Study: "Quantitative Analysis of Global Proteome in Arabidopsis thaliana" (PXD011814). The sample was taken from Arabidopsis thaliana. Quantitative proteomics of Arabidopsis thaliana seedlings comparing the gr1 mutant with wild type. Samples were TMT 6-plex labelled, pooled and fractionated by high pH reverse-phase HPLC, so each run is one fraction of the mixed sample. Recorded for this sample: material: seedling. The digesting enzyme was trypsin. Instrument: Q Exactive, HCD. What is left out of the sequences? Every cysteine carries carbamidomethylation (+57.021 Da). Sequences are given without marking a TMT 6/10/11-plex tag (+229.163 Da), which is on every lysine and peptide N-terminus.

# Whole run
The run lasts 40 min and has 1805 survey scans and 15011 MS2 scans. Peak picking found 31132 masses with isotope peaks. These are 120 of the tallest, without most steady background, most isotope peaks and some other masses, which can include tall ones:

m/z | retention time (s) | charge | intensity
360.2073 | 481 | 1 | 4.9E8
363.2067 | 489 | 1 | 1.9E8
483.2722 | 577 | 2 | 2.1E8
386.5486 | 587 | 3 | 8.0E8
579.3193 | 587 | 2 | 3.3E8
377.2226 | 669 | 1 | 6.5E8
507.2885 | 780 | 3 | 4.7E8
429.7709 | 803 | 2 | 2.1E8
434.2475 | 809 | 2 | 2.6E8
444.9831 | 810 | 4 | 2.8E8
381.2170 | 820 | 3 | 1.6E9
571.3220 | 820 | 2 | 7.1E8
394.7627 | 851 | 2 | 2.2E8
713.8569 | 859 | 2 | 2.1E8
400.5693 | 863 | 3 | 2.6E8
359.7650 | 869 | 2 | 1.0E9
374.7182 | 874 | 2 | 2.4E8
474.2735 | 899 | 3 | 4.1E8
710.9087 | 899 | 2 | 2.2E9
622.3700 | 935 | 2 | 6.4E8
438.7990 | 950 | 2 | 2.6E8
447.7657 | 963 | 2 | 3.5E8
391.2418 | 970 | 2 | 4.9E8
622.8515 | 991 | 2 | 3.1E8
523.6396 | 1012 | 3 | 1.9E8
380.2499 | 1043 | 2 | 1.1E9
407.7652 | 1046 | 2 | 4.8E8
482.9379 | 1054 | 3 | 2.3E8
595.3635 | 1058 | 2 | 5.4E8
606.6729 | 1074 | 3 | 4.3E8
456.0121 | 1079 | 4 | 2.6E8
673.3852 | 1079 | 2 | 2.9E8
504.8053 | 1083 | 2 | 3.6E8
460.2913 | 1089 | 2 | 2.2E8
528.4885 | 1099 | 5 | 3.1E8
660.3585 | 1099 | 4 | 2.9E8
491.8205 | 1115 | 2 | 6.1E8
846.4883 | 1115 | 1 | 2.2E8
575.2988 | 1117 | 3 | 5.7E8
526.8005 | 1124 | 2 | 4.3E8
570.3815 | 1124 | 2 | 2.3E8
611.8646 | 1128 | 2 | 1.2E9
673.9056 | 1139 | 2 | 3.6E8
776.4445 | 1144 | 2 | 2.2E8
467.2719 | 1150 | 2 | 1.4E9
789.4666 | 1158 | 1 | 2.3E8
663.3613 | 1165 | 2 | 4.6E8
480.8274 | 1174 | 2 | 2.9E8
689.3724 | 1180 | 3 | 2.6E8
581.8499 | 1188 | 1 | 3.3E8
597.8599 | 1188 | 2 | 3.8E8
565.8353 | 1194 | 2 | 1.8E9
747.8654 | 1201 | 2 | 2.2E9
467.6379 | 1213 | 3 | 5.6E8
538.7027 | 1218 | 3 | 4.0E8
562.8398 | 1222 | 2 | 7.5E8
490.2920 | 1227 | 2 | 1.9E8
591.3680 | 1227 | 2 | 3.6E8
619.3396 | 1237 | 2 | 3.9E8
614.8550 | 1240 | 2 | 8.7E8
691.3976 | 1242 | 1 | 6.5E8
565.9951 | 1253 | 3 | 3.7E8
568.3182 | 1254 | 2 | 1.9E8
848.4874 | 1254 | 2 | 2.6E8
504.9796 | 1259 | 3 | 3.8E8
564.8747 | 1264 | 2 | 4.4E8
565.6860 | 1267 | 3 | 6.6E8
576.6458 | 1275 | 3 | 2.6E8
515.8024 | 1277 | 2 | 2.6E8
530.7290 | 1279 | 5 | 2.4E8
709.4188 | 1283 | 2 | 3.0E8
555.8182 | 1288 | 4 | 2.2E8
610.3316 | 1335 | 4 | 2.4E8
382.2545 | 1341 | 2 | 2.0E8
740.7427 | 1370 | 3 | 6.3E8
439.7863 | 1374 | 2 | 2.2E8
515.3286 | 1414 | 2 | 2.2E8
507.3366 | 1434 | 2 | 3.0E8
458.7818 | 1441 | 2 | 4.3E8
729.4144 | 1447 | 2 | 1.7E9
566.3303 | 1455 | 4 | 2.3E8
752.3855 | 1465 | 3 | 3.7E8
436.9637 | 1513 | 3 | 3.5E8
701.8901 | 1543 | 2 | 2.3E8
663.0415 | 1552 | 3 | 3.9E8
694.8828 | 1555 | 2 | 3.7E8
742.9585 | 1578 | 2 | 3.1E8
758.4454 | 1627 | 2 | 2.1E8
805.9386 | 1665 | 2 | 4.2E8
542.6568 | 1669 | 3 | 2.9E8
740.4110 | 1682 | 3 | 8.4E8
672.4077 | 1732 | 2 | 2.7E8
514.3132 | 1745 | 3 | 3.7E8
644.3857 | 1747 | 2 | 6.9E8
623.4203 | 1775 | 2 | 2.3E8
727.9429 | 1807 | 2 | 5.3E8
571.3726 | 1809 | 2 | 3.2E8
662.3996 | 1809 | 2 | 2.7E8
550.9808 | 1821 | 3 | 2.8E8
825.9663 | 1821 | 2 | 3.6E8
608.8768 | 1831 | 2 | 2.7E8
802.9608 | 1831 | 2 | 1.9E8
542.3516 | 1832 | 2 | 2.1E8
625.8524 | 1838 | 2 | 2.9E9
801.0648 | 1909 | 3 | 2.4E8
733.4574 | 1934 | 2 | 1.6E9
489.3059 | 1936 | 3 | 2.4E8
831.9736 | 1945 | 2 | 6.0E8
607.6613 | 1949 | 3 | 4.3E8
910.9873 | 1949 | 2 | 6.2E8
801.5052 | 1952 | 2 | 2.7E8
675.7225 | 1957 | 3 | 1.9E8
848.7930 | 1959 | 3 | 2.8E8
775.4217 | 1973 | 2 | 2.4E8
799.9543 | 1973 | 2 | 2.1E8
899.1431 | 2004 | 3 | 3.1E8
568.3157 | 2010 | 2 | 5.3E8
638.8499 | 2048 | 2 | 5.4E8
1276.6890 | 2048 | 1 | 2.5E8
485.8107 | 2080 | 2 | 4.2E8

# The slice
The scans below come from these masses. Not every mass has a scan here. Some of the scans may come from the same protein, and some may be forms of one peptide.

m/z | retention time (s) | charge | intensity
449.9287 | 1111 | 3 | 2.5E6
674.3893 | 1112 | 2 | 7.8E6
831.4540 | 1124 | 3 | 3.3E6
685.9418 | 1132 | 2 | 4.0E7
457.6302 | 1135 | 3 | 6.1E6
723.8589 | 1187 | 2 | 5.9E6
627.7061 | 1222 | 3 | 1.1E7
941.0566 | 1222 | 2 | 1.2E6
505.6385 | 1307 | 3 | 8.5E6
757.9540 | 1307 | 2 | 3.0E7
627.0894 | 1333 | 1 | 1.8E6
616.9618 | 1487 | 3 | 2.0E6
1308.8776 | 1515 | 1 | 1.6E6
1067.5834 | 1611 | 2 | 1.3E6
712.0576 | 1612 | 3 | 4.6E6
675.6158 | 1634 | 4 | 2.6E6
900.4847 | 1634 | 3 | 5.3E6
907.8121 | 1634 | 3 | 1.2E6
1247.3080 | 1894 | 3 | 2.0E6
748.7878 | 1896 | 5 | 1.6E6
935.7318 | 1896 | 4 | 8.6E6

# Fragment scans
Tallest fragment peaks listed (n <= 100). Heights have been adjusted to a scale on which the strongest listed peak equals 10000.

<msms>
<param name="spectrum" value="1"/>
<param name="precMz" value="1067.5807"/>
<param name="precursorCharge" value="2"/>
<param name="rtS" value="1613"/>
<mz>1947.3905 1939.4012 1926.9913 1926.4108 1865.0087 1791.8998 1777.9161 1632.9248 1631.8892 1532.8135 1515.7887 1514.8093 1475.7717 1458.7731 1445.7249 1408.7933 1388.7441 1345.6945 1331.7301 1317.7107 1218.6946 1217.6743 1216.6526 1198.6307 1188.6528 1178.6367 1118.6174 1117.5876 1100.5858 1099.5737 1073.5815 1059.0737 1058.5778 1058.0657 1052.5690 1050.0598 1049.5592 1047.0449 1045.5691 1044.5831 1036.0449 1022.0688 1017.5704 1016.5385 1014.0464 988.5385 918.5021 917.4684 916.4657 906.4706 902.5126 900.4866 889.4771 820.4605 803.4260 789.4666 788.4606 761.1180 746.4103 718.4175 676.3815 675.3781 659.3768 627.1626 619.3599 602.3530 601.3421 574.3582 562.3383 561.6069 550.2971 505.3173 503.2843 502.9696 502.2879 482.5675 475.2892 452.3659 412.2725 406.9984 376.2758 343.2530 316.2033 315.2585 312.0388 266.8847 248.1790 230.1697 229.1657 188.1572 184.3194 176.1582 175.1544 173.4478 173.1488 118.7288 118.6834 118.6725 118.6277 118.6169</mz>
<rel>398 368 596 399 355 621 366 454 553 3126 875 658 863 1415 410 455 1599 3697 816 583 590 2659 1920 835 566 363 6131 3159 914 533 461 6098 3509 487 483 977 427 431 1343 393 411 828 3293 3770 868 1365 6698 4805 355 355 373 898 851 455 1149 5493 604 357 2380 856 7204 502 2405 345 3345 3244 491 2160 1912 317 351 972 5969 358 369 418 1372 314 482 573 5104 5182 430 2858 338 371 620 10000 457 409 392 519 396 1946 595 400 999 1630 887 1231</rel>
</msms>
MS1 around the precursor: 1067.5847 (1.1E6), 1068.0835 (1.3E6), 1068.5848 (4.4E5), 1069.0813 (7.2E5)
Assignments: y1 = 376.2758; y2 = 505.3173; y3 = 562.3383; y4 = 619.3599; y5 = 676.3815; y6 = 789.4666; y7 = 918.5021; y8 = 1017.5704; y9 = 1118.6174; y10 = 1217.6743; y11 = 1331.7301; y12 = 1388.7441; y13 = 1475.7717; y14 = 1532.8135; y15 = 1631.8892; y16 = 1791.8998; b1 = 343.2530; b2 = 503.2843; b3 = 602.3530; b4 = 659.3768; b5 = 746.4103; b6 = 803.4260; b7 = 917.4684; b8 = 1016.5385; b9 = 1117.5876; b10 = 1216.6526; b11 = 1345.6945; b12 = 1458.7731; b13 = 1515.7887; y4-H2O = 601.3421; y7-H2O = 900.4866; y14-H2O = 1514.8093; b9-H2O = 1099.5737; b10-H2O = 1198.6307; a1 = 315.2585; a2 = 475.2892; a3 = 574.3582; a7 = 889.4771; a8 = 988.5385; a10 = 1188.6528; precursor-H2O++ = 1058.5778; precursor-NH3++ = 1059.0737; whole tag = 230.1697
Assignment: LCVGSGNVTVELGGGEK
Conf.: 99%
Source protein: Protein disulfide-isomerase LQY1, chloroplastic (LQY1, Q8GSJ6)

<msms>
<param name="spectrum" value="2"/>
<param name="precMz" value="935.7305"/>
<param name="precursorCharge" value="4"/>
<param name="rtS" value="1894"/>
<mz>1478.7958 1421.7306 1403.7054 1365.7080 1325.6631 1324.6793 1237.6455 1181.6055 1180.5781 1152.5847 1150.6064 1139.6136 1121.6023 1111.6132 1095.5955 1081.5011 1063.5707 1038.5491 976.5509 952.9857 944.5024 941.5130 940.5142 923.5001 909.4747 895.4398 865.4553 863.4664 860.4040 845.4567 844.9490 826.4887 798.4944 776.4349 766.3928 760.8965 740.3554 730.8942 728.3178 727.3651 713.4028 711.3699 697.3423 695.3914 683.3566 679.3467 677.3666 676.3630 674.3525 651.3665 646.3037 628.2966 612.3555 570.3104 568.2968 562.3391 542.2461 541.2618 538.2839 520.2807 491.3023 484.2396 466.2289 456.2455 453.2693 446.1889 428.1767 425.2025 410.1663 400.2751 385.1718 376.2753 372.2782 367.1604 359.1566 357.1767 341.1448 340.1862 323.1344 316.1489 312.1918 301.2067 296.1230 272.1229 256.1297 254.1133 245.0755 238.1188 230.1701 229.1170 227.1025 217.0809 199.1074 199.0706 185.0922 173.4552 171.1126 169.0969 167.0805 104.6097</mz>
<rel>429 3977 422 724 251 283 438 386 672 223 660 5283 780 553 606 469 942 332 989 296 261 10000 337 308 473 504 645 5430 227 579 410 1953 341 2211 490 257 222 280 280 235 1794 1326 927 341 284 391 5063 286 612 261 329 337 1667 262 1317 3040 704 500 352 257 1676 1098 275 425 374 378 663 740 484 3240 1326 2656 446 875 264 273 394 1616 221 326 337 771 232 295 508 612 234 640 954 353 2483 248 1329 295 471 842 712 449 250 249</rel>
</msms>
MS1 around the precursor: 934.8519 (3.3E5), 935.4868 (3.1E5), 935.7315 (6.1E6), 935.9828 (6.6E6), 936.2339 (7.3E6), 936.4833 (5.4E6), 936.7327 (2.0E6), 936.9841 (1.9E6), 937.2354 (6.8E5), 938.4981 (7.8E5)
Assignments: y1 = 376.2753; y2 = 491.3023; y3 = 562.3391; y4 = 677.3666; y5 = 776.4349; y6 = 863.4664; y7 = 976.5509; y9 = 1150.6064; y10 = 1237.6455; y11 = 1324.6793; y12 = 1421.7306; y12++ = 711.3699; y13++ = 760.8965; y17++ = 952.9857; b1 = 301.2067; b2 = 400.2751; b4 = 612.3555; b5 = 713.4028; b6 = 826.4887; b7 = 941.5130; b9 = 1139.6136; b11 = 1365.7080; b12 = 1478.7958; y6-H2O = 845.4567; b5-H2O = 695.3914; b7-H2O = 923.5001; b9-H2O = 1121.6023; a2 = 372.2782; a6 = 798.4944; a9 = 1111.6132; PS-H2O internal = 167.0805; PA internal = 169.0969; PT-CO internal = 171.1126; PS internal = 185.0922; DT-H2O internal = 199.0706; PT internal = 199.1074; DT internal = 217.0809; PE internal = 227.1025; LD internal = 229.1170; PAS-H2O internal = 238.1188; DE internal = 245.0755; PSS-H2O internal = 254.1133; PAS internal = 256.1297; PSS internal = 272.1229; SEV internal = 316.1489; PEI internal = 340.1862; PSSS internal = 359.1566; EPAS internal = 385.1718; PTPE internal = 425.2025; PSSSS internal = 446.1889; PEIL internal = 453.2693; PASEV internal = 484.2396; PTPEI internal = 538.2839; PDTLD internal = 542.2461; PEILD internal = 568.2968; PTPEIL internal = 651.3665; PEILDE internal = 697.3423; whole tag = 230.1701
Assignment: AVPDTLDPTPEILDEPASEVPSSSSISVDADK
Conf.: 99%
Source protein: Small ribosomal subunit protein uS10c (RPS10, Q9LK61)

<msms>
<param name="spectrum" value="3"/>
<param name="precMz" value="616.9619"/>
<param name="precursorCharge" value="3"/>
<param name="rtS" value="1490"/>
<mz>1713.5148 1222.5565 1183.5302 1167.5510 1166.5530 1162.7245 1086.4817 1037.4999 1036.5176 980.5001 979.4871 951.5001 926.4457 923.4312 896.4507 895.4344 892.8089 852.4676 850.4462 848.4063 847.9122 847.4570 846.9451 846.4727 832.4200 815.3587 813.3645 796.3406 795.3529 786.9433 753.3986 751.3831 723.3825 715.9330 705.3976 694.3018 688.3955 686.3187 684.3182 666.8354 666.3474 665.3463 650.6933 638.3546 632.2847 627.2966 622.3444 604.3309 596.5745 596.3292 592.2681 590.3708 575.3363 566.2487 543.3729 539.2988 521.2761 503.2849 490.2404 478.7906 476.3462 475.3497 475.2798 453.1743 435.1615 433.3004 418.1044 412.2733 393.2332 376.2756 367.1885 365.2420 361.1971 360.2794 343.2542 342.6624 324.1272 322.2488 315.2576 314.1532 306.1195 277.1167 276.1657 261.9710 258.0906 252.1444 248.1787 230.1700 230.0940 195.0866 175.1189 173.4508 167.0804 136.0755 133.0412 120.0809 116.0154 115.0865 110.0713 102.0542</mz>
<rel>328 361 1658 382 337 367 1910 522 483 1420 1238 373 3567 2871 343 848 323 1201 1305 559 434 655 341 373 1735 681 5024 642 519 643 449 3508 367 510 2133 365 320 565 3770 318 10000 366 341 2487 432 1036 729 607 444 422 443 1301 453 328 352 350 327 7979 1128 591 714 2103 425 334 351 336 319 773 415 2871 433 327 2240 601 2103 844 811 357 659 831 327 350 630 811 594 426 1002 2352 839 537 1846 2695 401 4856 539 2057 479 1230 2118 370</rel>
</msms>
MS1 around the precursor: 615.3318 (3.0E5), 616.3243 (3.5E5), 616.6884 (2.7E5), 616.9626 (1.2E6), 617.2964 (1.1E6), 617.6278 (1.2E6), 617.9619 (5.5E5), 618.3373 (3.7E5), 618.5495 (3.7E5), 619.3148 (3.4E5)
Assignments: y1 = 175.1189; y2 = 361.1971; y3 = 490.2404; y4 = 627.2966; y4++ = 314.1532; y5 = 684.3182; y5++ = 342.6624; y6 = 813.3645; y7 = 926.4457; y8 = 1086.4817; y9 = 1183.5302; y9++ = 592.2681; b1 = 343.2542; b2 = 503.2849; b3 = 666.3474; b5 = 923.4312; b6 = 1036.5176; y6-H2O = 795.3529; y6-NH3 = 796.3406; a1 = 315.2576; a3 = 638.3546; a5 = 895.4344; GH internal = 195.0866; PC-CO internal = 230.0940; PC internal = 258.0906; EGH-H2O internal = 306.1195; EGH internal = 324.1272; EGHE internal = 453.1743; PCLEGH internal = 694.3018; imm. E = 102.0542; imm. H = 110.0713; imm. C(cam) = 133.0412; imm. Y = 136.0755; whole tag = 230.1700
Assignment: ICYPCLEGHEWR
Conf.: 99%
Source protein: Alkaline/neutral invertase CINV1 (CINV1, Q9LQF2)

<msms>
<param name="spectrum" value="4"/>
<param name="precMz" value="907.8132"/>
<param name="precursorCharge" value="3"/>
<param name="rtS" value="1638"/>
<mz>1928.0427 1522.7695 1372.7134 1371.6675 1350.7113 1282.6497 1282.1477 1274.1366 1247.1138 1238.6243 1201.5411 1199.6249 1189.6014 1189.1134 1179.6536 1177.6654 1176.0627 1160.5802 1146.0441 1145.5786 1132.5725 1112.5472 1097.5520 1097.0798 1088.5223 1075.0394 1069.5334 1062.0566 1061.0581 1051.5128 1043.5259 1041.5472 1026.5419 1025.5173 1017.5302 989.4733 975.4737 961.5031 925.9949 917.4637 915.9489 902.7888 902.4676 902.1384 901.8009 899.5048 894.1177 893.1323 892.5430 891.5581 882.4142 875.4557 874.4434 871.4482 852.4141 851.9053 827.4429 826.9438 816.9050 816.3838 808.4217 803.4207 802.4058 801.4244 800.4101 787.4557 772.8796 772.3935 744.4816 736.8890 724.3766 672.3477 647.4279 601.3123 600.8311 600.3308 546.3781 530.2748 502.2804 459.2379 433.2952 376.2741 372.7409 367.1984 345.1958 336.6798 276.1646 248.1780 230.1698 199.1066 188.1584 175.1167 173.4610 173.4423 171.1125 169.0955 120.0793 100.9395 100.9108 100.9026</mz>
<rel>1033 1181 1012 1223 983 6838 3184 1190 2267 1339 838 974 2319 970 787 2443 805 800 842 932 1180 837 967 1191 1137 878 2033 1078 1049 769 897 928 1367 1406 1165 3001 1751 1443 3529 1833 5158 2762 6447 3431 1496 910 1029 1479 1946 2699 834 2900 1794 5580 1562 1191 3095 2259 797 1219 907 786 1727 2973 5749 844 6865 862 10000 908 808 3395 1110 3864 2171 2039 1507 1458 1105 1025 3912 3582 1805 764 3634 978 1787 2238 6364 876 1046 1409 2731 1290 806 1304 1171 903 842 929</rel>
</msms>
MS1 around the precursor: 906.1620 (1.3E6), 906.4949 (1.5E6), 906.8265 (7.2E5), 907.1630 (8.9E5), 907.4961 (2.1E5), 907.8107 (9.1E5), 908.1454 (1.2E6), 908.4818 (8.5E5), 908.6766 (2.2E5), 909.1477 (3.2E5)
Assignments: y1 = 376.2741; y2 = 433.2952; y3 = 546.3781; y4 = 647.4279; y5 = 744.4816; y5++ = 372.7409; y6 = 891.5581; y9 = 1177.6654; y14++ = 826.9438; y16++ = 925.9949; y17++ = 961.5031; y19++ = 1061.0581; y23++ = 1189.1134; b1 = 345.1958; b3 = 459.2379; b4 = 530.2748; b5 = 601.3123; b6 = 672.3477; b7 = 800.4101; b8 = 871.4482; b10 = 1069.5334; b13 = 1350.7113; y16-NH3++ = 917.4637; a4 = 502.2804; a10 = 1041.5472; precursor-H2O+++ = 901.8009; precursor-NH3+++ = 902.1384; APTP internal = 367.1984; imm. F = 120.0793; whole tag = 230.1698; y14++ 13C = 827.4429; precursor-NH3+++ 13C = 902.4676
Assignment: DGGAAAQAPTPAIGDSAQFPTLGK and a sodium ion in place of a proton (+21.982 Da), position not fixed by the fragments
Conf.: 90%
Source protein: RGG repeats nuclear RNA binding protein B (RGGB, O23593)

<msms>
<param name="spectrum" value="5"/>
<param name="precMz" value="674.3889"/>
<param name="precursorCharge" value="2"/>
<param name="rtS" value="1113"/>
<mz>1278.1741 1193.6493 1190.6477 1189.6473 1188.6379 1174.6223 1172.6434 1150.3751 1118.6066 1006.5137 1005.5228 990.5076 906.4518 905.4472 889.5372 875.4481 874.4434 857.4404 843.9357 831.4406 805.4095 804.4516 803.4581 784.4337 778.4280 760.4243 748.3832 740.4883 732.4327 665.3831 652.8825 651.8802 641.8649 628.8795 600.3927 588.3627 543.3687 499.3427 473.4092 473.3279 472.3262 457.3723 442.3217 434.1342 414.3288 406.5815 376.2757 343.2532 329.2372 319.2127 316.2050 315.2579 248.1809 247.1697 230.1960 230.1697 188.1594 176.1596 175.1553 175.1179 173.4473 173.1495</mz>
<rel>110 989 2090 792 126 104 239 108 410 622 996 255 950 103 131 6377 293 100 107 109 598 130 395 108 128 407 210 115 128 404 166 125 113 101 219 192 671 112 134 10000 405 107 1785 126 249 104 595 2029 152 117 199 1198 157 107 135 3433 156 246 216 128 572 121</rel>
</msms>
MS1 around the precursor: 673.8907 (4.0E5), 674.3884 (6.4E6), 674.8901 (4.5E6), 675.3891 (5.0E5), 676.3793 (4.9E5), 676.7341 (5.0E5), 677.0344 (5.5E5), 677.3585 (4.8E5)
Assignments: y1 = 376.2757; y2 = 473.3279; y4 = 748.3832; y5 = 805.4095; y6 = 906.4518; y7 = 1005.5228; b1 = 343.2532; b2 = 442.3217; b3 = 543.3687; b4 = 600.3927; b5 = 760.4243; b6 = 875.4481; b6-H2O = 857.4404; a1 = 315.2579; a2 = 414.3288; precursor-H2O++ = 665.3831; TGCD internal = 434.1342; whole tag = 230.1697
Assignment: IVTGCDPK
Conf.: 99%
Source protein: Alkaline/neutral invertase CINV1 (CINV1, Q9LQF2) (or a close relative)

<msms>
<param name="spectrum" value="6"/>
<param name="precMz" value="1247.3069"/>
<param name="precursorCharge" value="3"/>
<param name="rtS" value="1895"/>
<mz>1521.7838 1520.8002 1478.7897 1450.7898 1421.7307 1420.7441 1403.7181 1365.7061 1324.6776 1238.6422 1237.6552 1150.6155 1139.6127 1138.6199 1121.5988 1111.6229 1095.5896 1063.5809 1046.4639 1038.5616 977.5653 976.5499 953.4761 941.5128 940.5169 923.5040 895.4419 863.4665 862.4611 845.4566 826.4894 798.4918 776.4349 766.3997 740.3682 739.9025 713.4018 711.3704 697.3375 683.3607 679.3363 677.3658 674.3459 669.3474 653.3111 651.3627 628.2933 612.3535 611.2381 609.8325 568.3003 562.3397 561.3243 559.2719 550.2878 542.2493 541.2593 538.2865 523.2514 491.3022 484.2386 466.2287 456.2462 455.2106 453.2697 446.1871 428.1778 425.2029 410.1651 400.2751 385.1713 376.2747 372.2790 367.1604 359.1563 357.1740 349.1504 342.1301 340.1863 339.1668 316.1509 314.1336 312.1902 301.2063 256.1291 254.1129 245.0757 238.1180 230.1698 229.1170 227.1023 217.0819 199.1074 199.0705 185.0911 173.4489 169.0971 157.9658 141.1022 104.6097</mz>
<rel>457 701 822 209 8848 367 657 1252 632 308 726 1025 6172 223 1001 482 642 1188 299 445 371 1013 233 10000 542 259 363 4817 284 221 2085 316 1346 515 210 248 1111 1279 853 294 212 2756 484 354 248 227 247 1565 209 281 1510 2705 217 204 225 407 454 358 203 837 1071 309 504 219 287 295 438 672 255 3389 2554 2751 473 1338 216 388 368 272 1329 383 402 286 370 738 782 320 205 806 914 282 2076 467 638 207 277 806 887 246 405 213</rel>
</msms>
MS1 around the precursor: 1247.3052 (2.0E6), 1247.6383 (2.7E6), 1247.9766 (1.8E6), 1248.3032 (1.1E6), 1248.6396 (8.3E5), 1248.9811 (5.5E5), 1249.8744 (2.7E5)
The same neutral mass as scan 2, at another charge and at about the same time. Recurring here: that scan's y5, y6, y7, y9, y10, y11, y12 and y12++.
Assignments: y1 = 376.2747; y2 = 491.3022; y3 = 562.3397; y4 = 677.3658; y5 = 776.4349; y6 = 863.4665; y7 = 976.5499; y8 = 1063.5809; y9 = 1150.6155; y10 = 1237.6552; y11 = 1324.6776; y12 = 1421.7307; y12++ = 711.3704; y13 = 1520.8002; b1 = 301.2063; b2 = 400.2751; b4 = 612.3535; b5 = 713.4018; b6 = 826.4894; b7 = 941.5128; b8 = 1038.5616; b9 = 1139.6127; b11 = 1365.7061; b12 = 1478.7897; y6-H2O = 845.4566; y12-H2O = 1403.7181; b7-H2O = 923.5040; b9-H2O = 1121.5988; a2 = 372.2790; a6 = 798.4918; a9 = 1111.6229; a12 = 1450.7898; PA-CO internal = 141.1022; PA internal = 169.0971; PS internal = 185.0911; DT-H2O internal = 199.0705; PT internal = 199.1074; DT internal = 217.0819; PE internal = 227.1023; LD internal = 229.1170; PAS-H2O internal = 238.1180; DE internal = 245.0757; PAS internal = 256.1291; PDT internal = 314.1336; SEV internal = 316.1509; PEI internal = 340.1863; DEP internal = 342.1301; PSSS internal = 359.1563; EPAS internal = 385.1713; PTPE internal = 425.2029; PSSSS internal = 446.1871; PEIL internal = 453.2697; LDEP internal = 455.2106; PASEV internal = 484.2386; PTPEI internal = 538.2865; PSSSSI internal = 559.2719; PEILD internal = 568.3003; PEILDE internal = 697.3375; whole tag = 230.1698
Assignment: AVPDTLDPTPEILDEPASEVPSSSSISVDADK
Conf.: 99%
Source protein: Small ribosomal subunit protein uS10c (RPS10, Q9LK61)

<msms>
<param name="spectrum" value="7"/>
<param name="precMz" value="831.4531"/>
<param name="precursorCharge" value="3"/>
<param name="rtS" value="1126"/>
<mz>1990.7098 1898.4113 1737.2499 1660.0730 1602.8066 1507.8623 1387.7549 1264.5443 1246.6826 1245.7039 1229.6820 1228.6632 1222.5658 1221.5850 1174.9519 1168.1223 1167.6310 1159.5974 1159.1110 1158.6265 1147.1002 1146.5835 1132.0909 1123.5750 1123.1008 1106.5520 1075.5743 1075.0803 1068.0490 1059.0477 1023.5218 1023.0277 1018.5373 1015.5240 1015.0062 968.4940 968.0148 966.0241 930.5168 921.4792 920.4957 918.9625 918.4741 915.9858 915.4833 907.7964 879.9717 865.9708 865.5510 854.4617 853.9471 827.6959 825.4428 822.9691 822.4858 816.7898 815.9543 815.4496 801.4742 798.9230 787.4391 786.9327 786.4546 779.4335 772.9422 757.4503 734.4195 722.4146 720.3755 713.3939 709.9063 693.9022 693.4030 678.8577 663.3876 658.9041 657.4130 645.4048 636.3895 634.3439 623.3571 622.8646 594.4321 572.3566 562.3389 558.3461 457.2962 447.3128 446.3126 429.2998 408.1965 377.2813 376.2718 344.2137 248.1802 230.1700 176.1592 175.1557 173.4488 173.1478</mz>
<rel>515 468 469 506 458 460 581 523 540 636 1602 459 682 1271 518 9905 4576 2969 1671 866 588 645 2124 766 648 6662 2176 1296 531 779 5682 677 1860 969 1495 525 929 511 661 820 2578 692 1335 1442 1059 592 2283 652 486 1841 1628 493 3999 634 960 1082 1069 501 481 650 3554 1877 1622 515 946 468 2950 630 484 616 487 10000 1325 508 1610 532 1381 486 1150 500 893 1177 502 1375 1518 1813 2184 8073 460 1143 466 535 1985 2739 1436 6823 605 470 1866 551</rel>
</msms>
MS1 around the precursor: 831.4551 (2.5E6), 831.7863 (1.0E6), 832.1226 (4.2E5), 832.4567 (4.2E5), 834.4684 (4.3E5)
Assignments: y1 = 376.2718; y2 = 447.3128; y3 = 562.3389; y4 = 663.3876; y5 = 734.4195; y7 = 920.4957; y9 = 1106.5520; y10 = 1221.5850; y12++ = 853.9471; y13++ = 918.4741; y14++ = 968.0148; y15++ = 1018.5373; y16++ = 1075.0803; b1 = 344.2137; b2 = 457.2962; b3 = 558.3461; b4 = 657.4130; b5 = 786.4546; b6++ = 572.3566; b7++ = 636.3895; b8++ = 693.9022; b9++ = 722.4146; b10++ = 786.9327; b11++ = 815.4496; b12++ = 879.9717; b13++ = 915.4833; b14++ = 966.0241; b15++ = 1023.5218; b16++ = 1059.0477; b15-NH3++ = 1015.0062; a2 = 429.2998; precursor-H2O+++ = 825.4428; precursor++ = 1246.6826; whole tag = 230.1700; b10++ 13C = 787.4391; b13++ 13C = 915.9858; y16++ 13C = 1075.5743
Assignment: NLTVEKQDGEGEATDAK
Conf.: 99%
Source protein: RGG repeats nuclear RNA binding protein B (RGGB, O23593)

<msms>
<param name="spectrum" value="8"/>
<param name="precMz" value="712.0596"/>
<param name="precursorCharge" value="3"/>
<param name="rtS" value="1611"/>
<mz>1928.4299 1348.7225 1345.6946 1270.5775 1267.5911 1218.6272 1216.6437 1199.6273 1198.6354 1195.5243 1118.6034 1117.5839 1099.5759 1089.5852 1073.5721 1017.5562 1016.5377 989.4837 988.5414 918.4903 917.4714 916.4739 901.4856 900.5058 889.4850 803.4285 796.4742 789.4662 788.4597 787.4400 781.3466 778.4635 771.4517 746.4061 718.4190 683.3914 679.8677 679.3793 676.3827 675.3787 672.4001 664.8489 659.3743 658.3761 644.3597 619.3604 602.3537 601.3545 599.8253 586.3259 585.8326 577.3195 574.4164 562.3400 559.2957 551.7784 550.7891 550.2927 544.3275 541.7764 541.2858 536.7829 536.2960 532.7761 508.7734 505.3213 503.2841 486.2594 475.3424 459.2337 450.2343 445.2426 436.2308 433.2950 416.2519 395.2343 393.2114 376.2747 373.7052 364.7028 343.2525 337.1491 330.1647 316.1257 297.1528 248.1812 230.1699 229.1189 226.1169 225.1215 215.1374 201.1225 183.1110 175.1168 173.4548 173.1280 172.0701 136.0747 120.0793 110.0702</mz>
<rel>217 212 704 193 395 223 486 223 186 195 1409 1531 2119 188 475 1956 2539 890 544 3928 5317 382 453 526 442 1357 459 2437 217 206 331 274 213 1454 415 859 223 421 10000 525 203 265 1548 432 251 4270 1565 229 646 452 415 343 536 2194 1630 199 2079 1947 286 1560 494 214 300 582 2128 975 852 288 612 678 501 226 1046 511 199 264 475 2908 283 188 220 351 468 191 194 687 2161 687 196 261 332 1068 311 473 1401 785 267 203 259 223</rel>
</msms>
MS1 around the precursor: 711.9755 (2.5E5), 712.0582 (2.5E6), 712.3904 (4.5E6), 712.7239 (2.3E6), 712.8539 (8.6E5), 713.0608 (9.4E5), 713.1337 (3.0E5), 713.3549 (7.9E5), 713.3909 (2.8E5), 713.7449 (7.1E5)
Same neutral mass as scan 1, at another charge and at about the same time. Shared peaks include scan 1's b10, b11, y1, y2, y3, y4, y5 and y6.
Assignments: y1 = 376.2747; y2 = 505.3213; y3 = 562.3400; y4 = 619.3604; y5 = 676.3827; y6 = 789.4662; y6++ = 395.2343; b1 = 343.2525; b2 = 503.2841; b3 = 602.3537; b4 = 659.3743; b5 = 746.4061; b6 = 803.4285; b7 = 917.4714; b8 = 1016.5377; b9 = 1117.5839; b10 = 1216.6437; b11 = 1345.6946; y3-H2O = 544.3275; y4-H2O = 601.3545; y5-H2O = 658.3761; y6-H2O = 771.4517; y7-H2O = 900.5058; y7-NH3 = 901.4856; b9-H2O = 1099.5759; b10-H2O = 1198.6354; b10-NH3 = 1199.6273; a8 = 988.5414; a9 = 1089.5852; GN internal = 172.0701; VT-CO internal = 173.1280; VT-H2O internal = 183.1110; VT internal = 201.1225; VE internal = 229.1189; GSGN internal = 316.1257; TVE internal = 330.1647; whole tag = 230.1699
Assignment: LCVGSGNVTVELGGGEK
Conf.: 99%
Source protein: Protein disulfide-isomerase LQY1, chloroplastic (LQY1, Q8GSJ6)

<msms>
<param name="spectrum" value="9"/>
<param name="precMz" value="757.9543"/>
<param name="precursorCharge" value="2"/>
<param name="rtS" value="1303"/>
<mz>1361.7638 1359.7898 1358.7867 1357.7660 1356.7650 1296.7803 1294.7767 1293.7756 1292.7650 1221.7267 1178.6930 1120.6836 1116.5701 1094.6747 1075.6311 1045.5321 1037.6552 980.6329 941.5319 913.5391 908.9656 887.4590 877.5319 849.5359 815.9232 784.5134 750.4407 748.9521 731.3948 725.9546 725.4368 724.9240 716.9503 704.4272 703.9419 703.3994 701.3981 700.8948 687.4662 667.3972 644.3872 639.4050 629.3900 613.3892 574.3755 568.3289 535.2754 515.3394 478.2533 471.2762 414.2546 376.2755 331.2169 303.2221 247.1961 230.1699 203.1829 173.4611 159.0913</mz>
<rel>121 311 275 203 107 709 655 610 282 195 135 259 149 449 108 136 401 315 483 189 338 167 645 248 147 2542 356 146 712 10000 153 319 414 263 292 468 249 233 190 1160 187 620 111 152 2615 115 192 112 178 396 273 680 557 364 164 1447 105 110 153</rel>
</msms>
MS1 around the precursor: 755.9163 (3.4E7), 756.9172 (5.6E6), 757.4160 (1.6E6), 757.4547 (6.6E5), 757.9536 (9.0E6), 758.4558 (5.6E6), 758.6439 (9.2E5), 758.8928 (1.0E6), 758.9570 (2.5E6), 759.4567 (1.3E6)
Assignments: y1 = 376.2755; y3 = 574.3755; y4 = 687.4662; y5 = 784.5134; y7 = 980.6329; y8 = 1037.6552; b1 = 331.2169; b2 = 478.2533; b3 = 535.2754; b5 = 731.3948; b7 = 941.5319; b2-CH4SO = 414.2546; b3-CH4SO = 471.2762; b4-CH4SO = 568.3289; b5-CH4SO = 667.3972; b7-CH4SO = 877.5319; b9-CH4SO = 1075.6311; a1 = 303.2221; a5 = 703.3994; a7 = 913.5391; precursor-CH4SO++ = 725.9546; precursor-H2O++ = 748.9521; whole tag = 230.1699
Assignment: TM(ox)GPVPLPTK
Conf.: 99%
Source protein: Small ribosomal subunit protein uS10c (RPS10, Q9LK61)

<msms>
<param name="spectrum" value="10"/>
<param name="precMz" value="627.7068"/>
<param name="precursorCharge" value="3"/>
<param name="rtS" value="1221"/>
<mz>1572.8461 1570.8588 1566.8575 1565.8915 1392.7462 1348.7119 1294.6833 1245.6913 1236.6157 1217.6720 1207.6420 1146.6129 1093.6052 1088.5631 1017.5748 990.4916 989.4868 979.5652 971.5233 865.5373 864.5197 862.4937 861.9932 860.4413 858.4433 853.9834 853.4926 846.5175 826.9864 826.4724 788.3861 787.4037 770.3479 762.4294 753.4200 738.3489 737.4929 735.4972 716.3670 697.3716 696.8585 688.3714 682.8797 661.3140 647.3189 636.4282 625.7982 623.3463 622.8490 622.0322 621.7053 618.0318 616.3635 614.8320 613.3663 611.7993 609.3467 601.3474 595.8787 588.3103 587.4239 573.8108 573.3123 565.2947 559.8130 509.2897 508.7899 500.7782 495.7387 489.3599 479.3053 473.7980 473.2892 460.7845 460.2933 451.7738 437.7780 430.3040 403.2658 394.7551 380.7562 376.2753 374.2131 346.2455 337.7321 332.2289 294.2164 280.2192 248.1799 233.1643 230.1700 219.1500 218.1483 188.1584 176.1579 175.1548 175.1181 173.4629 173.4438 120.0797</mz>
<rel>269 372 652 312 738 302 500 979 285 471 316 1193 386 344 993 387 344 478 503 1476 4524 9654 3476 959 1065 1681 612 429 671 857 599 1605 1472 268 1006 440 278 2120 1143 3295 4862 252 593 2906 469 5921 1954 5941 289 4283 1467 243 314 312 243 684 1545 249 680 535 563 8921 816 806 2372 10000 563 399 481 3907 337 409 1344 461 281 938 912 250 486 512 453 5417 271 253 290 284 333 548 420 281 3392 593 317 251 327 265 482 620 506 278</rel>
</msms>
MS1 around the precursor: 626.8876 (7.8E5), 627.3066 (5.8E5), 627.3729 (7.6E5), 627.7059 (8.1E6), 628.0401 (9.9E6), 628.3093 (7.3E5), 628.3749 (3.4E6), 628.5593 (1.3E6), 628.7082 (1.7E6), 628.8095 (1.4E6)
Assignments: y1 = 376.2753; y2 = 489.3599; y3 = 636.4282; y4 = 735.4972; y6 = 979.5652; y7 = 1093.6052; y8 = 1207.6420; y9 = 1294.6833; b1 = 587.4239; b1++ = 294.2164; b2++ = 337.7321; b3++ = 394.7551; b4++ = 451.7738; b5 = 1017.5748; b5++ = 509.2897; b6 = 1146.6129; b6++ = 573.8108; b7 = 1245.6913; b7++ = 623.3463; b8 = 1392.7462; b9++ = 753.4200; y5-H2O = 846.5175; b5-NH3++ = 500.7782; b6-NH3++ = 565.2947; b7-NH3++ = 614.8320; b8-NH3++ = 688.3714; precursor-H2O+++ = 621.7053; precursor-NH3+++ = 622.0322; imm. F = 120.0797; whole tag = 230.1700
Assignment: KSNNDEVFIK
Conf.: 99%
Source protein: RGG repeats nuclear RNA binding protein B (RGGB, O23593)

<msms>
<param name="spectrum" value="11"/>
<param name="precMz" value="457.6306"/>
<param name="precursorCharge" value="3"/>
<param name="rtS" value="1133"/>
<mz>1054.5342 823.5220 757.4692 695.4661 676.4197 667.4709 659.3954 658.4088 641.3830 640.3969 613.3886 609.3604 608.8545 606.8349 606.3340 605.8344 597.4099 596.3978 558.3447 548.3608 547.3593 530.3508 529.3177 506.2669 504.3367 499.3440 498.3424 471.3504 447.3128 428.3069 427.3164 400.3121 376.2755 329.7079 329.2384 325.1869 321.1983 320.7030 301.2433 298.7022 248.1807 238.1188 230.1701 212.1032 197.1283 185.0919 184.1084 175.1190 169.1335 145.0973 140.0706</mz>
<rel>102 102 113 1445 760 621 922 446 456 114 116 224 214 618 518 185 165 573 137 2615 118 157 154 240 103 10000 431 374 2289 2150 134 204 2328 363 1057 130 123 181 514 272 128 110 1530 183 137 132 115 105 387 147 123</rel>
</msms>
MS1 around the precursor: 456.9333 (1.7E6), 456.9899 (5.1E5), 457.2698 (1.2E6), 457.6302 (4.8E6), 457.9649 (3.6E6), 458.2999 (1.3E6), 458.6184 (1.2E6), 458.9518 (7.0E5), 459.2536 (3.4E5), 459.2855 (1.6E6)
Assignments: y1 = 376.2755; y2 = 447.3128; y3 = 548.3608; y4 = 676.4197; b1 = 329.2384; b2 = 428.3069; b3 = 499.3440; b4 = 596.3978; b5 = 695.4661; b6 = 823.5220; y3-H2O = 530.3508; y4-H2O = 658.4088; y4-NH3 = 659.3954; y4-H2O++ = 329.7079; a1 = 301.2433; a2 = 400.3121; a3 = 471.3504; a5 = 667.4709; PV-CO internal = 169.1335; PV internal = 197.1283; PVQ internal = 325.1869; whole tag = 230.1701
Assignment: VVAPVQTAK
Conf.: 99%
Source protein: RGG repeats nuclear RNA binding protein B (RGGB, O23593)

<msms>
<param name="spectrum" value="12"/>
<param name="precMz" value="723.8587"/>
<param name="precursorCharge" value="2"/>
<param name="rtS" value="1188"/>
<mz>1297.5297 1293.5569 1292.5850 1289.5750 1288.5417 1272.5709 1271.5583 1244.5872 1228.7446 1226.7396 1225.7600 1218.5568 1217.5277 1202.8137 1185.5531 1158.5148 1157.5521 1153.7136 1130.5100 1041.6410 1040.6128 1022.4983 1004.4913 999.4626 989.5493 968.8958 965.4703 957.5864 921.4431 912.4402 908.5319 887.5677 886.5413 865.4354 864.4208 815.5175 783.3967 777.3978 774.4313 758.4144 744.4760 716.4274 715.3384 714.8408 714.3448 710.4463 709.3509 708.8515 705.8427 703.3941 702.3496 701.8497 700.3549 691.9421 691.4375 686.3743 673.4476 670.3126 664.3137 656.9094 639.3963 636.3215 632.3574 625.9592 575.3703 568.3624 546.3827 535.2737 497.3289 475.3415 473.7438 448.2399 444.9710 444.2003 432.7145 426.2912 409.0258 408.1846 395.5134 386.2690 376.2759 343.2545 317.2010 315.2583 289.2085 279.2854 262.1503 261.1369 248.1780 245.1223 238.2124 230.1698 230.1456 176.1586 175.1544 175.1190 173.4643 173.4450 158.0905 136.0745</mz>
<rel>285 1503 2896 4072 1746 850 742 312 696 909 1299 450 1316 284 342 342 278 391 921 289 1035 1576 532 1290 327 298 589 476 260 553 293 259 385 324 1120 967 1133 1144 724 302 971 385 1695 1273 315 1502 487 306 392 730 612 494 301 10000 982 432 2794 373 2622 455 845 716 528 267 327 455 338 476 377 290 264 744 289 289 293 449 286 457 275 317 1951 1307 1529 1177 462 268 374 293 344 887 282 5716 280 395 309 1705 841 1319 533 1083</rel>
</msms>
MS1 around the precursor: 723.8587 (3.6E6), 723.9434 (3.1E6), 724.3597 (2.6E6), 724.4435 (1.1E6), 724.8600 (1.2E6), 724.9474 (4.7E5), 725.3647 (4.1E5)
Assignments: y1 = 175.1190; y2 = 262.1503; y6 = 670.3126; y7 = 783.3967; y8 = 912.4402; y9 = 999.4626; y10 = 1130.5100; b1 = 317.2010; b2 = 448.2399; b3 = 535.2737; b4 = 664.3137; b5 = 777.3978; b6 = 864.4208; b7 = 965.4703; b8 = 1022.4983; b9 = 1185.5531; y1-NH3 = 158.0905; y2-NH3 = 245.1223; y3-NH3 = 408.1846; b8-H2O = 1004.4913; a1 = 289.2085; a4 = 636.3215; precursor-H2O++ = 714.8408; precursor-NH3++ = 715.3384; imm. Y = 136.0745; whole tag = 230.1698
Assignment: SMSELSTGYSR
Conf.: 99%
Source protein: Alkaline/neutral invertase CINV1 (CINV1, Q9LQF2)

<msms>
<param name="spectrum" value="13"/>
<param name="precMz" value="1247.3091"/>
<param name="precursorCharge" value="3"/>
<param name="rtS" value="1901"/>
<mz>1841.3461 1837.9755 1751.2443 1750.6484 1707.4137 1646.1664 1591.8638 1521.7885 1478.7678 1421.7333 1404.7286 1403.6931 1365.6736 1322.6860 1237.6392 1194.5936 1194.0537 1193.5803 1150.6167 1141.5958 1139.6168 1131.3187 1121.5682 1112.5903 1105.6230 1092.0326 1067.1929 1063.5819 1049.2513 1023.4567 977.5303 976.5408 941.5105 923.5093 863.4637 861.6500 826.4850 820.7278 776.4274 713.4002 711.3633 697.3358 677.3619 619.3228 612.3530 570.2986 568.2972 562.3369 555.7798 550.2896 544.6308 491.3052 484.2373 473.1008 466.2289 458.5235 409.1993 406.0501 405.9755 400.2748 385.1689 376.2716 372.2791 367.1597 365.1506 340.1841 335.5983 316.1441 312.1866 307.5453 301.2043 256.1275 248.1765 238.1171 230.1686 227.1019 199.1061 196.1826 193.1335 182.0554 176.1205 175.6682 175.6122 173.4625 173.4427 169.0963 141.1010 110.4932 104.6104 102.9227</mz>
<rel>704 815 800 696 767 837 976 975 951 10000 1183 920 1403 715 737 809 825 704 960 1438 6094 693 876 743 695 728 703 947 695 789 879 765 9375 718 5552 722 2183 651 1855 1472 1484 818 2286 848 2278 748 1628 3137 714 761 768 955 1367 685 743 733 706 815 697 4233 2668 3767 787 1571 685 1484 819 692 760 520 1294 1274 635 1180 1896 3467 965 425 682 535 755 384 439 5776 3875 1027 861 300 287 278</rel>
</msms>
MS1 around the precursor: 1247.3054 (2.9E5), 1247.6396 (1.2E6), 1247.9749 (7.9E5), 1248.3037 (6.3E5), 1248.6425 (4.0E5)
Same precursor as scan 6 and at about the same time. Recurring here: scan 6's y5, y6, y7, y8, y9, y10, y12 and y12++.
Assignments: y1 = 376.2716; y2 = 491.3052; y3 = 562.3369; y4 = 677.3619; y5 = 776.4274; y6 = 863.4637; y7 = 976.5408; y8 = 1063.5819; y9 = 1150.6167; y10 = 1237.6392; y10++ = 619.3228; y12 = 1421.7333; y12++ = 711.3633; b1 = 301.2043; b2 = 400.2748; b4 = 612.3530; b5 = 713.4002; b6 = 826.4850; b7 = 941.5105; b9 = 1139.6168; b12 = 1478.7678; b13 = 1591.8638; y12-NH3 = 1404.7286; b7-H2O = 923.5093; a2 = 372.2791; PA-CO internal = 141.1010; PA internal = 169.0963; PT internal = 199.1061; PE internal = 227.1019; PAS-H2O internal = 238.1171; PAS internal = 256.1275; PEI internal = 340.1841; EPAS internal = 385.1689; PASEV internal = 484.2373; PEILD internal = 568.2972; PEILDE internal = 697.3358; whole tag = 230.1686
Assignment: AVPDTLDPTPEILDEPASEVPSSSSISVDADK
Conf.: 99%
Source protein: Small ribosomal subunit protein uS10c (RPS10, Q9LK61)

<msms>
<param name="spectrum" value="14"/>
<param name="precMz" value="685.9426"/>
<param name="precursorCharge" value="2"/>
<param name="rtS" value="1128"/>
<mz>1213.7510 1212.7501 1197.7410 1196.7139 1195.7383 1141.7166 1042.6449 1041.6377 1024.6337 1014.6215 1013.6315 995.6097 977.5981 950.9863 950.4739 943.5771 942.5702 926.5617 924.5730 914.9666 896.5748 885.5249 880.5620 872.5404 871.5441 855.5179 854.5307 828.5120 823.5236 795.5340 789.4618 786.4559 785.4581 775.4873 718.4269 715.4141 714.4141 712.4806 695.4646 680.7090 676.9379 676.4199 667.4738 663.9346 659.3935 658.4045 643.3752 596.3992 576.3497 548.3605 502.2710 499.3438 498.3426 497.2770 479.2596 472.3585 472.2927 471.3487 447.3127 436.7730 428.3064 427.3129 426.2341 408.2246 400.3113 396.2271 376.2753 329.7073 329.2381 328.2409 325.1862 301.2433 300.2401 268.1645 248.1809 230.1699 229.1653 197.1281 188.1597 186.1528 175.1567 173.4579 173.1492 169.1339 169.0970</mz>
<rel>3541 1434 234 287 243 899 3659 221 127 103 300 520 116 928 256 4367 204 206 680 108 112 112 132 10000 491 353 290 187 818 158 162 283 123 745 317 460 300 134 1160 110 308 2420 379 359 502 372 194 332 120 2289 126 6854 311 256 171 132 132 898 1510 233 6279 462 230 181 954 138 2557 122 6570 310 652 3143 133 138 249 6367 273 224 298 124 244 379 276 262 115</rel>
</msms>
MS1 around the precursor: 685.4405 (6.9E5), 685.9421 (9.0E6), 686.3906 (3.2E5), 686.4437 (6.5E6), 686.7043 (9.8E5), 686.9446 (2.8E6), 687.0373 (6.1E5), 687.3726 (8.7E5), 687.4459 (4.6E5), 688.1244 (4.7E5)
The same neutral mass as scan 11, in a different charge state and at about the same time. Recurring here: that scan's b3, b4, b5, b6, y1, y2, y3 and y4.
Assignments: y1 = 376.2753; y2 = 447.3127; y3 = 548.3605; y4 = 676.4199; y5 = 775.4873; y6 = 872.5404; y6++ = 436.7730; y7 = 943.5771; y7++ = 472.2927; y8 = 1042.6449; b1 = 329.2381; b2 = 428.3064; b3 = 499.3438; b4 = 596.3992; b5 = 695.4646; b6 = 823.5236; b7 = 924.5730; b8 = 995.6097; y4-H2O = 658.4045; y4-NH3 = 659.3935; y4-H2O++ = 329.7073; y6-H2O = 854.5307; y6-NH3 = 855.5179; y8-H2O = 1024.6337; b8-H2O = 977.5981; a1 = 301.2433; a2 = 400.3113; a3 = 471.3487; a5 = 667.4738; a6 = 795.5340; a7 = 896.5748; precursor-H2O++ = 676.9379; AP internal = 169.0970; PV-CO internal = 169.1339; PV internal = 197.1281; VAP internal = 268.1645; PVQ internal = 325.1862; APVQ internal = 396.2271; PVQT internal = 426.2341; whole tag = 230.1699
Assignment: VVAPVQTAK
Conf.: 99%
Source protein: RGG repeats nuclear RNA binding protein B (RGGB, O23593)

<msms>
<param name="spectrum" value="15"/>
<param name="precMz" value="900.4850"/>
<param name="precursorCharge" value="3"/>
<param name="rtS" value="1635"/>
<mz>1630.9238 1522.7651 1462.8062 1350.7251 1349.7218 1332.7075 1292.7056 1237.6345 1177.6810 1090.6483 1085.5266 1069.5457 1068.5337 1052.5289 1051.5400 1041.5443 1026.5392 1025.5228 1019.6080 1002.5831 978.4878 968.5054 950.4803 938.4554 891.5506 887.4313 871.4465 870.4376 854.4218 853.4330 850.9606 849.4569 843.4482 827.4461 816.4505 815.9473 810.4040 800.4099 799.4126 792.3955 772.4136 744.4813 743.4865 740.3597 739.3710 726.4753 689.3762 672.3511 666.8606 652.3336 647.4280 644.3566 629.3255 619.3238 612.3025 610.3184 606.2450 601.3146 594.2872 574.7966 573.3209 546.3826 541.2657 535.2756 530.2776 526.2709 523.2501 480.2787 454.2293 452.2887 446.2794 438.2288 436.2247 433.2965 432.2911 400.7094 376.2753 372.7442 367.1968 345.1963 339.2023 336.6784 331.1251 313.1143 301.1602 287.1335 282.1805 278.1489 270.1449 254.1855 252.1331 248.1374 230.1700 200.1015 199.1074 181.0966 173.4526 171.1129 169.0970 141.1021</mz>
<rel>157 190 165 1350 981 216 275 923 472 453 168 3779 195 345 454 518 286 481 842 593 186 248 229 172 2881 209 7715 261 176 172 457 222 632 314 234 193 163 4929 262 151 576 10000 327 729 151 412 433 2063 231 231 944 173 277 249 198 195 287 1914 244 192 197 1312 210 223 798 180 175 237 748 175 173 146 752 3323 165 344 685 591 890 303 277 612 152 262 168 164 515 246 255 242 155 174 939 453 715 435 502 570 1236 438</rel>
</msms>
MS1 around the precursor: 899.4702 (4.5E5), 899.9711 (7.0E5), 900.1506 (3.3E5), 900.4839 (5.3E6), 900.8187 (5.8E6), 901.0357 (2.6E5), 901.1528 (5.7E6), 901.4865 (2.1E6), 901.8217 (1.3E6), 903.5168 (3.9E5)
Relative to scan 4, this peptide measures about 21.98 Da lighter. The peaks in common include scan 4's y1, y2, y3, y4, y5, y5++, y6 and y9. Shifted by that mass, divided by the ion's charge: scan 4's y14++ to 815.9473.
Assignments: y1 = 376.2753; y2 = 433.2965; y3 = 546.3826; y4 = 647.4280; y5 = 744.4813; y5++ = 372.7442; y6 = 891.5506; y6++ = 446.2794; y7 = 1019.6080; y8 = 1090.6483; y9 = 1177.6810; y10 = 1292.7056; y11 = 1349.7218; y12 = 1462.8062; y14++ = 815.9473; b1 = 345.1963; b4 = 530.2776; b5 = 601.3146; b6 = 672.3511; b7 = 800.4099; b8 = 871.4465; b9 = 968.5054; b10 = 1069.5457; b12 = 1237.6345; b13 = 1350.7251; b15 = 1522.7651; y5-H2O = 726.4753; y7-NH3 = 1002.5831; b8-H2O = 853.4330; b8-NH3 = 854.4218; b9-H2O = 950.4803; b10-H2O = 1051.5400; b10-NH3 = 1052.5289; b13-H2O = 1332.7075; a5 = 573.3209; a6 = 644.3566; a7 = 772.4136; a8 = 843.4482; AP-CO internal = 141.1021; AP internal = 169.0970; IG internal = 171.1129; PT-H2O internal = 181.0966; PT internal = 199.1074; AQ internal = 200.1015; APT-H2O internal = 252.1331; APT internal = 270.1449; PAI internal = 282.1805; SAQ internal = 287.1335; GDSA internal = 331.1251; PAIG internal = 339.2023; APTP internal = 367.1968; PAIGD internal = 454.2293; PTPAI internal = 480.2787; whole tag = 230.1700; y14++ 13C = 816.4505
Assignment: DGGAAAQAPTPAIGDSAQFPTLGK
Conf.: 99%
Source protein: RGG repeats nuclear RNA binding protein B (RGGB, O23593)

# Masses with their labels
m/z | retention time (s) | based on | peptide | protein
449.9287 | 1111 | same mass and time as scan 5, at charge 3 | IVTGCDPK | CINV1 (or a close relative)
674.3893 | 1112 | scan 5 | IVTGCDPK | CINV1 (or a close relative)
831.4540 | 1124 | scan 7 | NLTVEKQDGEGEATDAK | RGGB
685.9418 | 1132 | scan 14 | VVAPVQTAK | RGGB
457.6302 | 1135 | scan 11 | VVAPVQTAK | RGGB
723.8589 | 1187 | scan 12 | SMSELSTGYSR | CINV1
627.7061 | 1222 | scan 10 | KSNNDEVFIK | RGGB
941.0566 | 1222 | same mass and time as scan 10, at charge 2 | KSNNDEVFIK | RGGB
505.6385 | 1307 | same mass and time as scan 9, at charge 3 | TM(ox)GPVPLPTK | RPS10
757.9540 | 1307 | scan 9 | TM(ox)GPVPLPTK | RPS10
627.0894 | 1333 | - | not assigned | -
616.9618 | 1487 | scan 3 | ICYPCLEGHEWR | CINV1
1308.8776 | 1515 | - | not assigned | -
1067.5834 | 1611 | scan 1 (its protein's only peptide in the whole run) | LCVGSGNVTVELGGGEK | LQY1 (rests on one peptide)
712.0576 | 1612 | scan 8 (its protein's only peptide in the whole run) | LCVGSGNVTVELGGGEK | LQY1 (rests on one peptide)
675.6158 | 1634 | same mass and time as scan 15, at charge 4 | DGGAAAQAPTPAIGDSAQFPTLGK | RGGB
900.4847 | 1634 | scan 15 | DGGAAAQAPTPAIGDSAQFPTLGK | RGGB
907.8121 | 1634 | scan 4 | DGGAAAQAPTPAIGDSAQFPTLGK with a sodium ion in place of a proton (+21.982 Da) (unlocalised) | RGGB
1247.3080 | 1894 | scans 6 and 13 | AVPDTLDPTPEILDEPASEVPSSSSISVDADK | RPS10
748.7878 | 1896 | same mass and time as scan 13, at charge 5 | AVPDTLDPTPEILDEPASEVPSSSSISVDADK | RPS10
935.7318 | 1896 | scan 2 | AVPDTLDPTPEILDEPASEVPSSSSISVDADK | RPS10

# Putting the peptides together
- Scans 2, 6, 9 and 13: 2 peptides of Small ribosomal subunit protein uS10c (RPS10, Q9LK61). These scans cover residues 57-88 and 125-134 of its 191 residues.
- Scans 3, 5 and 12: 3 peptides of Alkaline/neutral invertase CINV1 (CINV1, Q9LQF2). These scans cover residues 44-54 and 420-439 of its 551 residues. 1 of the peptides could also come from a close relative.
- Scans 4, 7, 10, 11, 14 and 15: 4 peptides of RGG repeats nuclear RNA binding protein B (RGGB, O23593). These scans cover residues 28-36, 183-199, 257-266 and 337-360 of its 360 residues.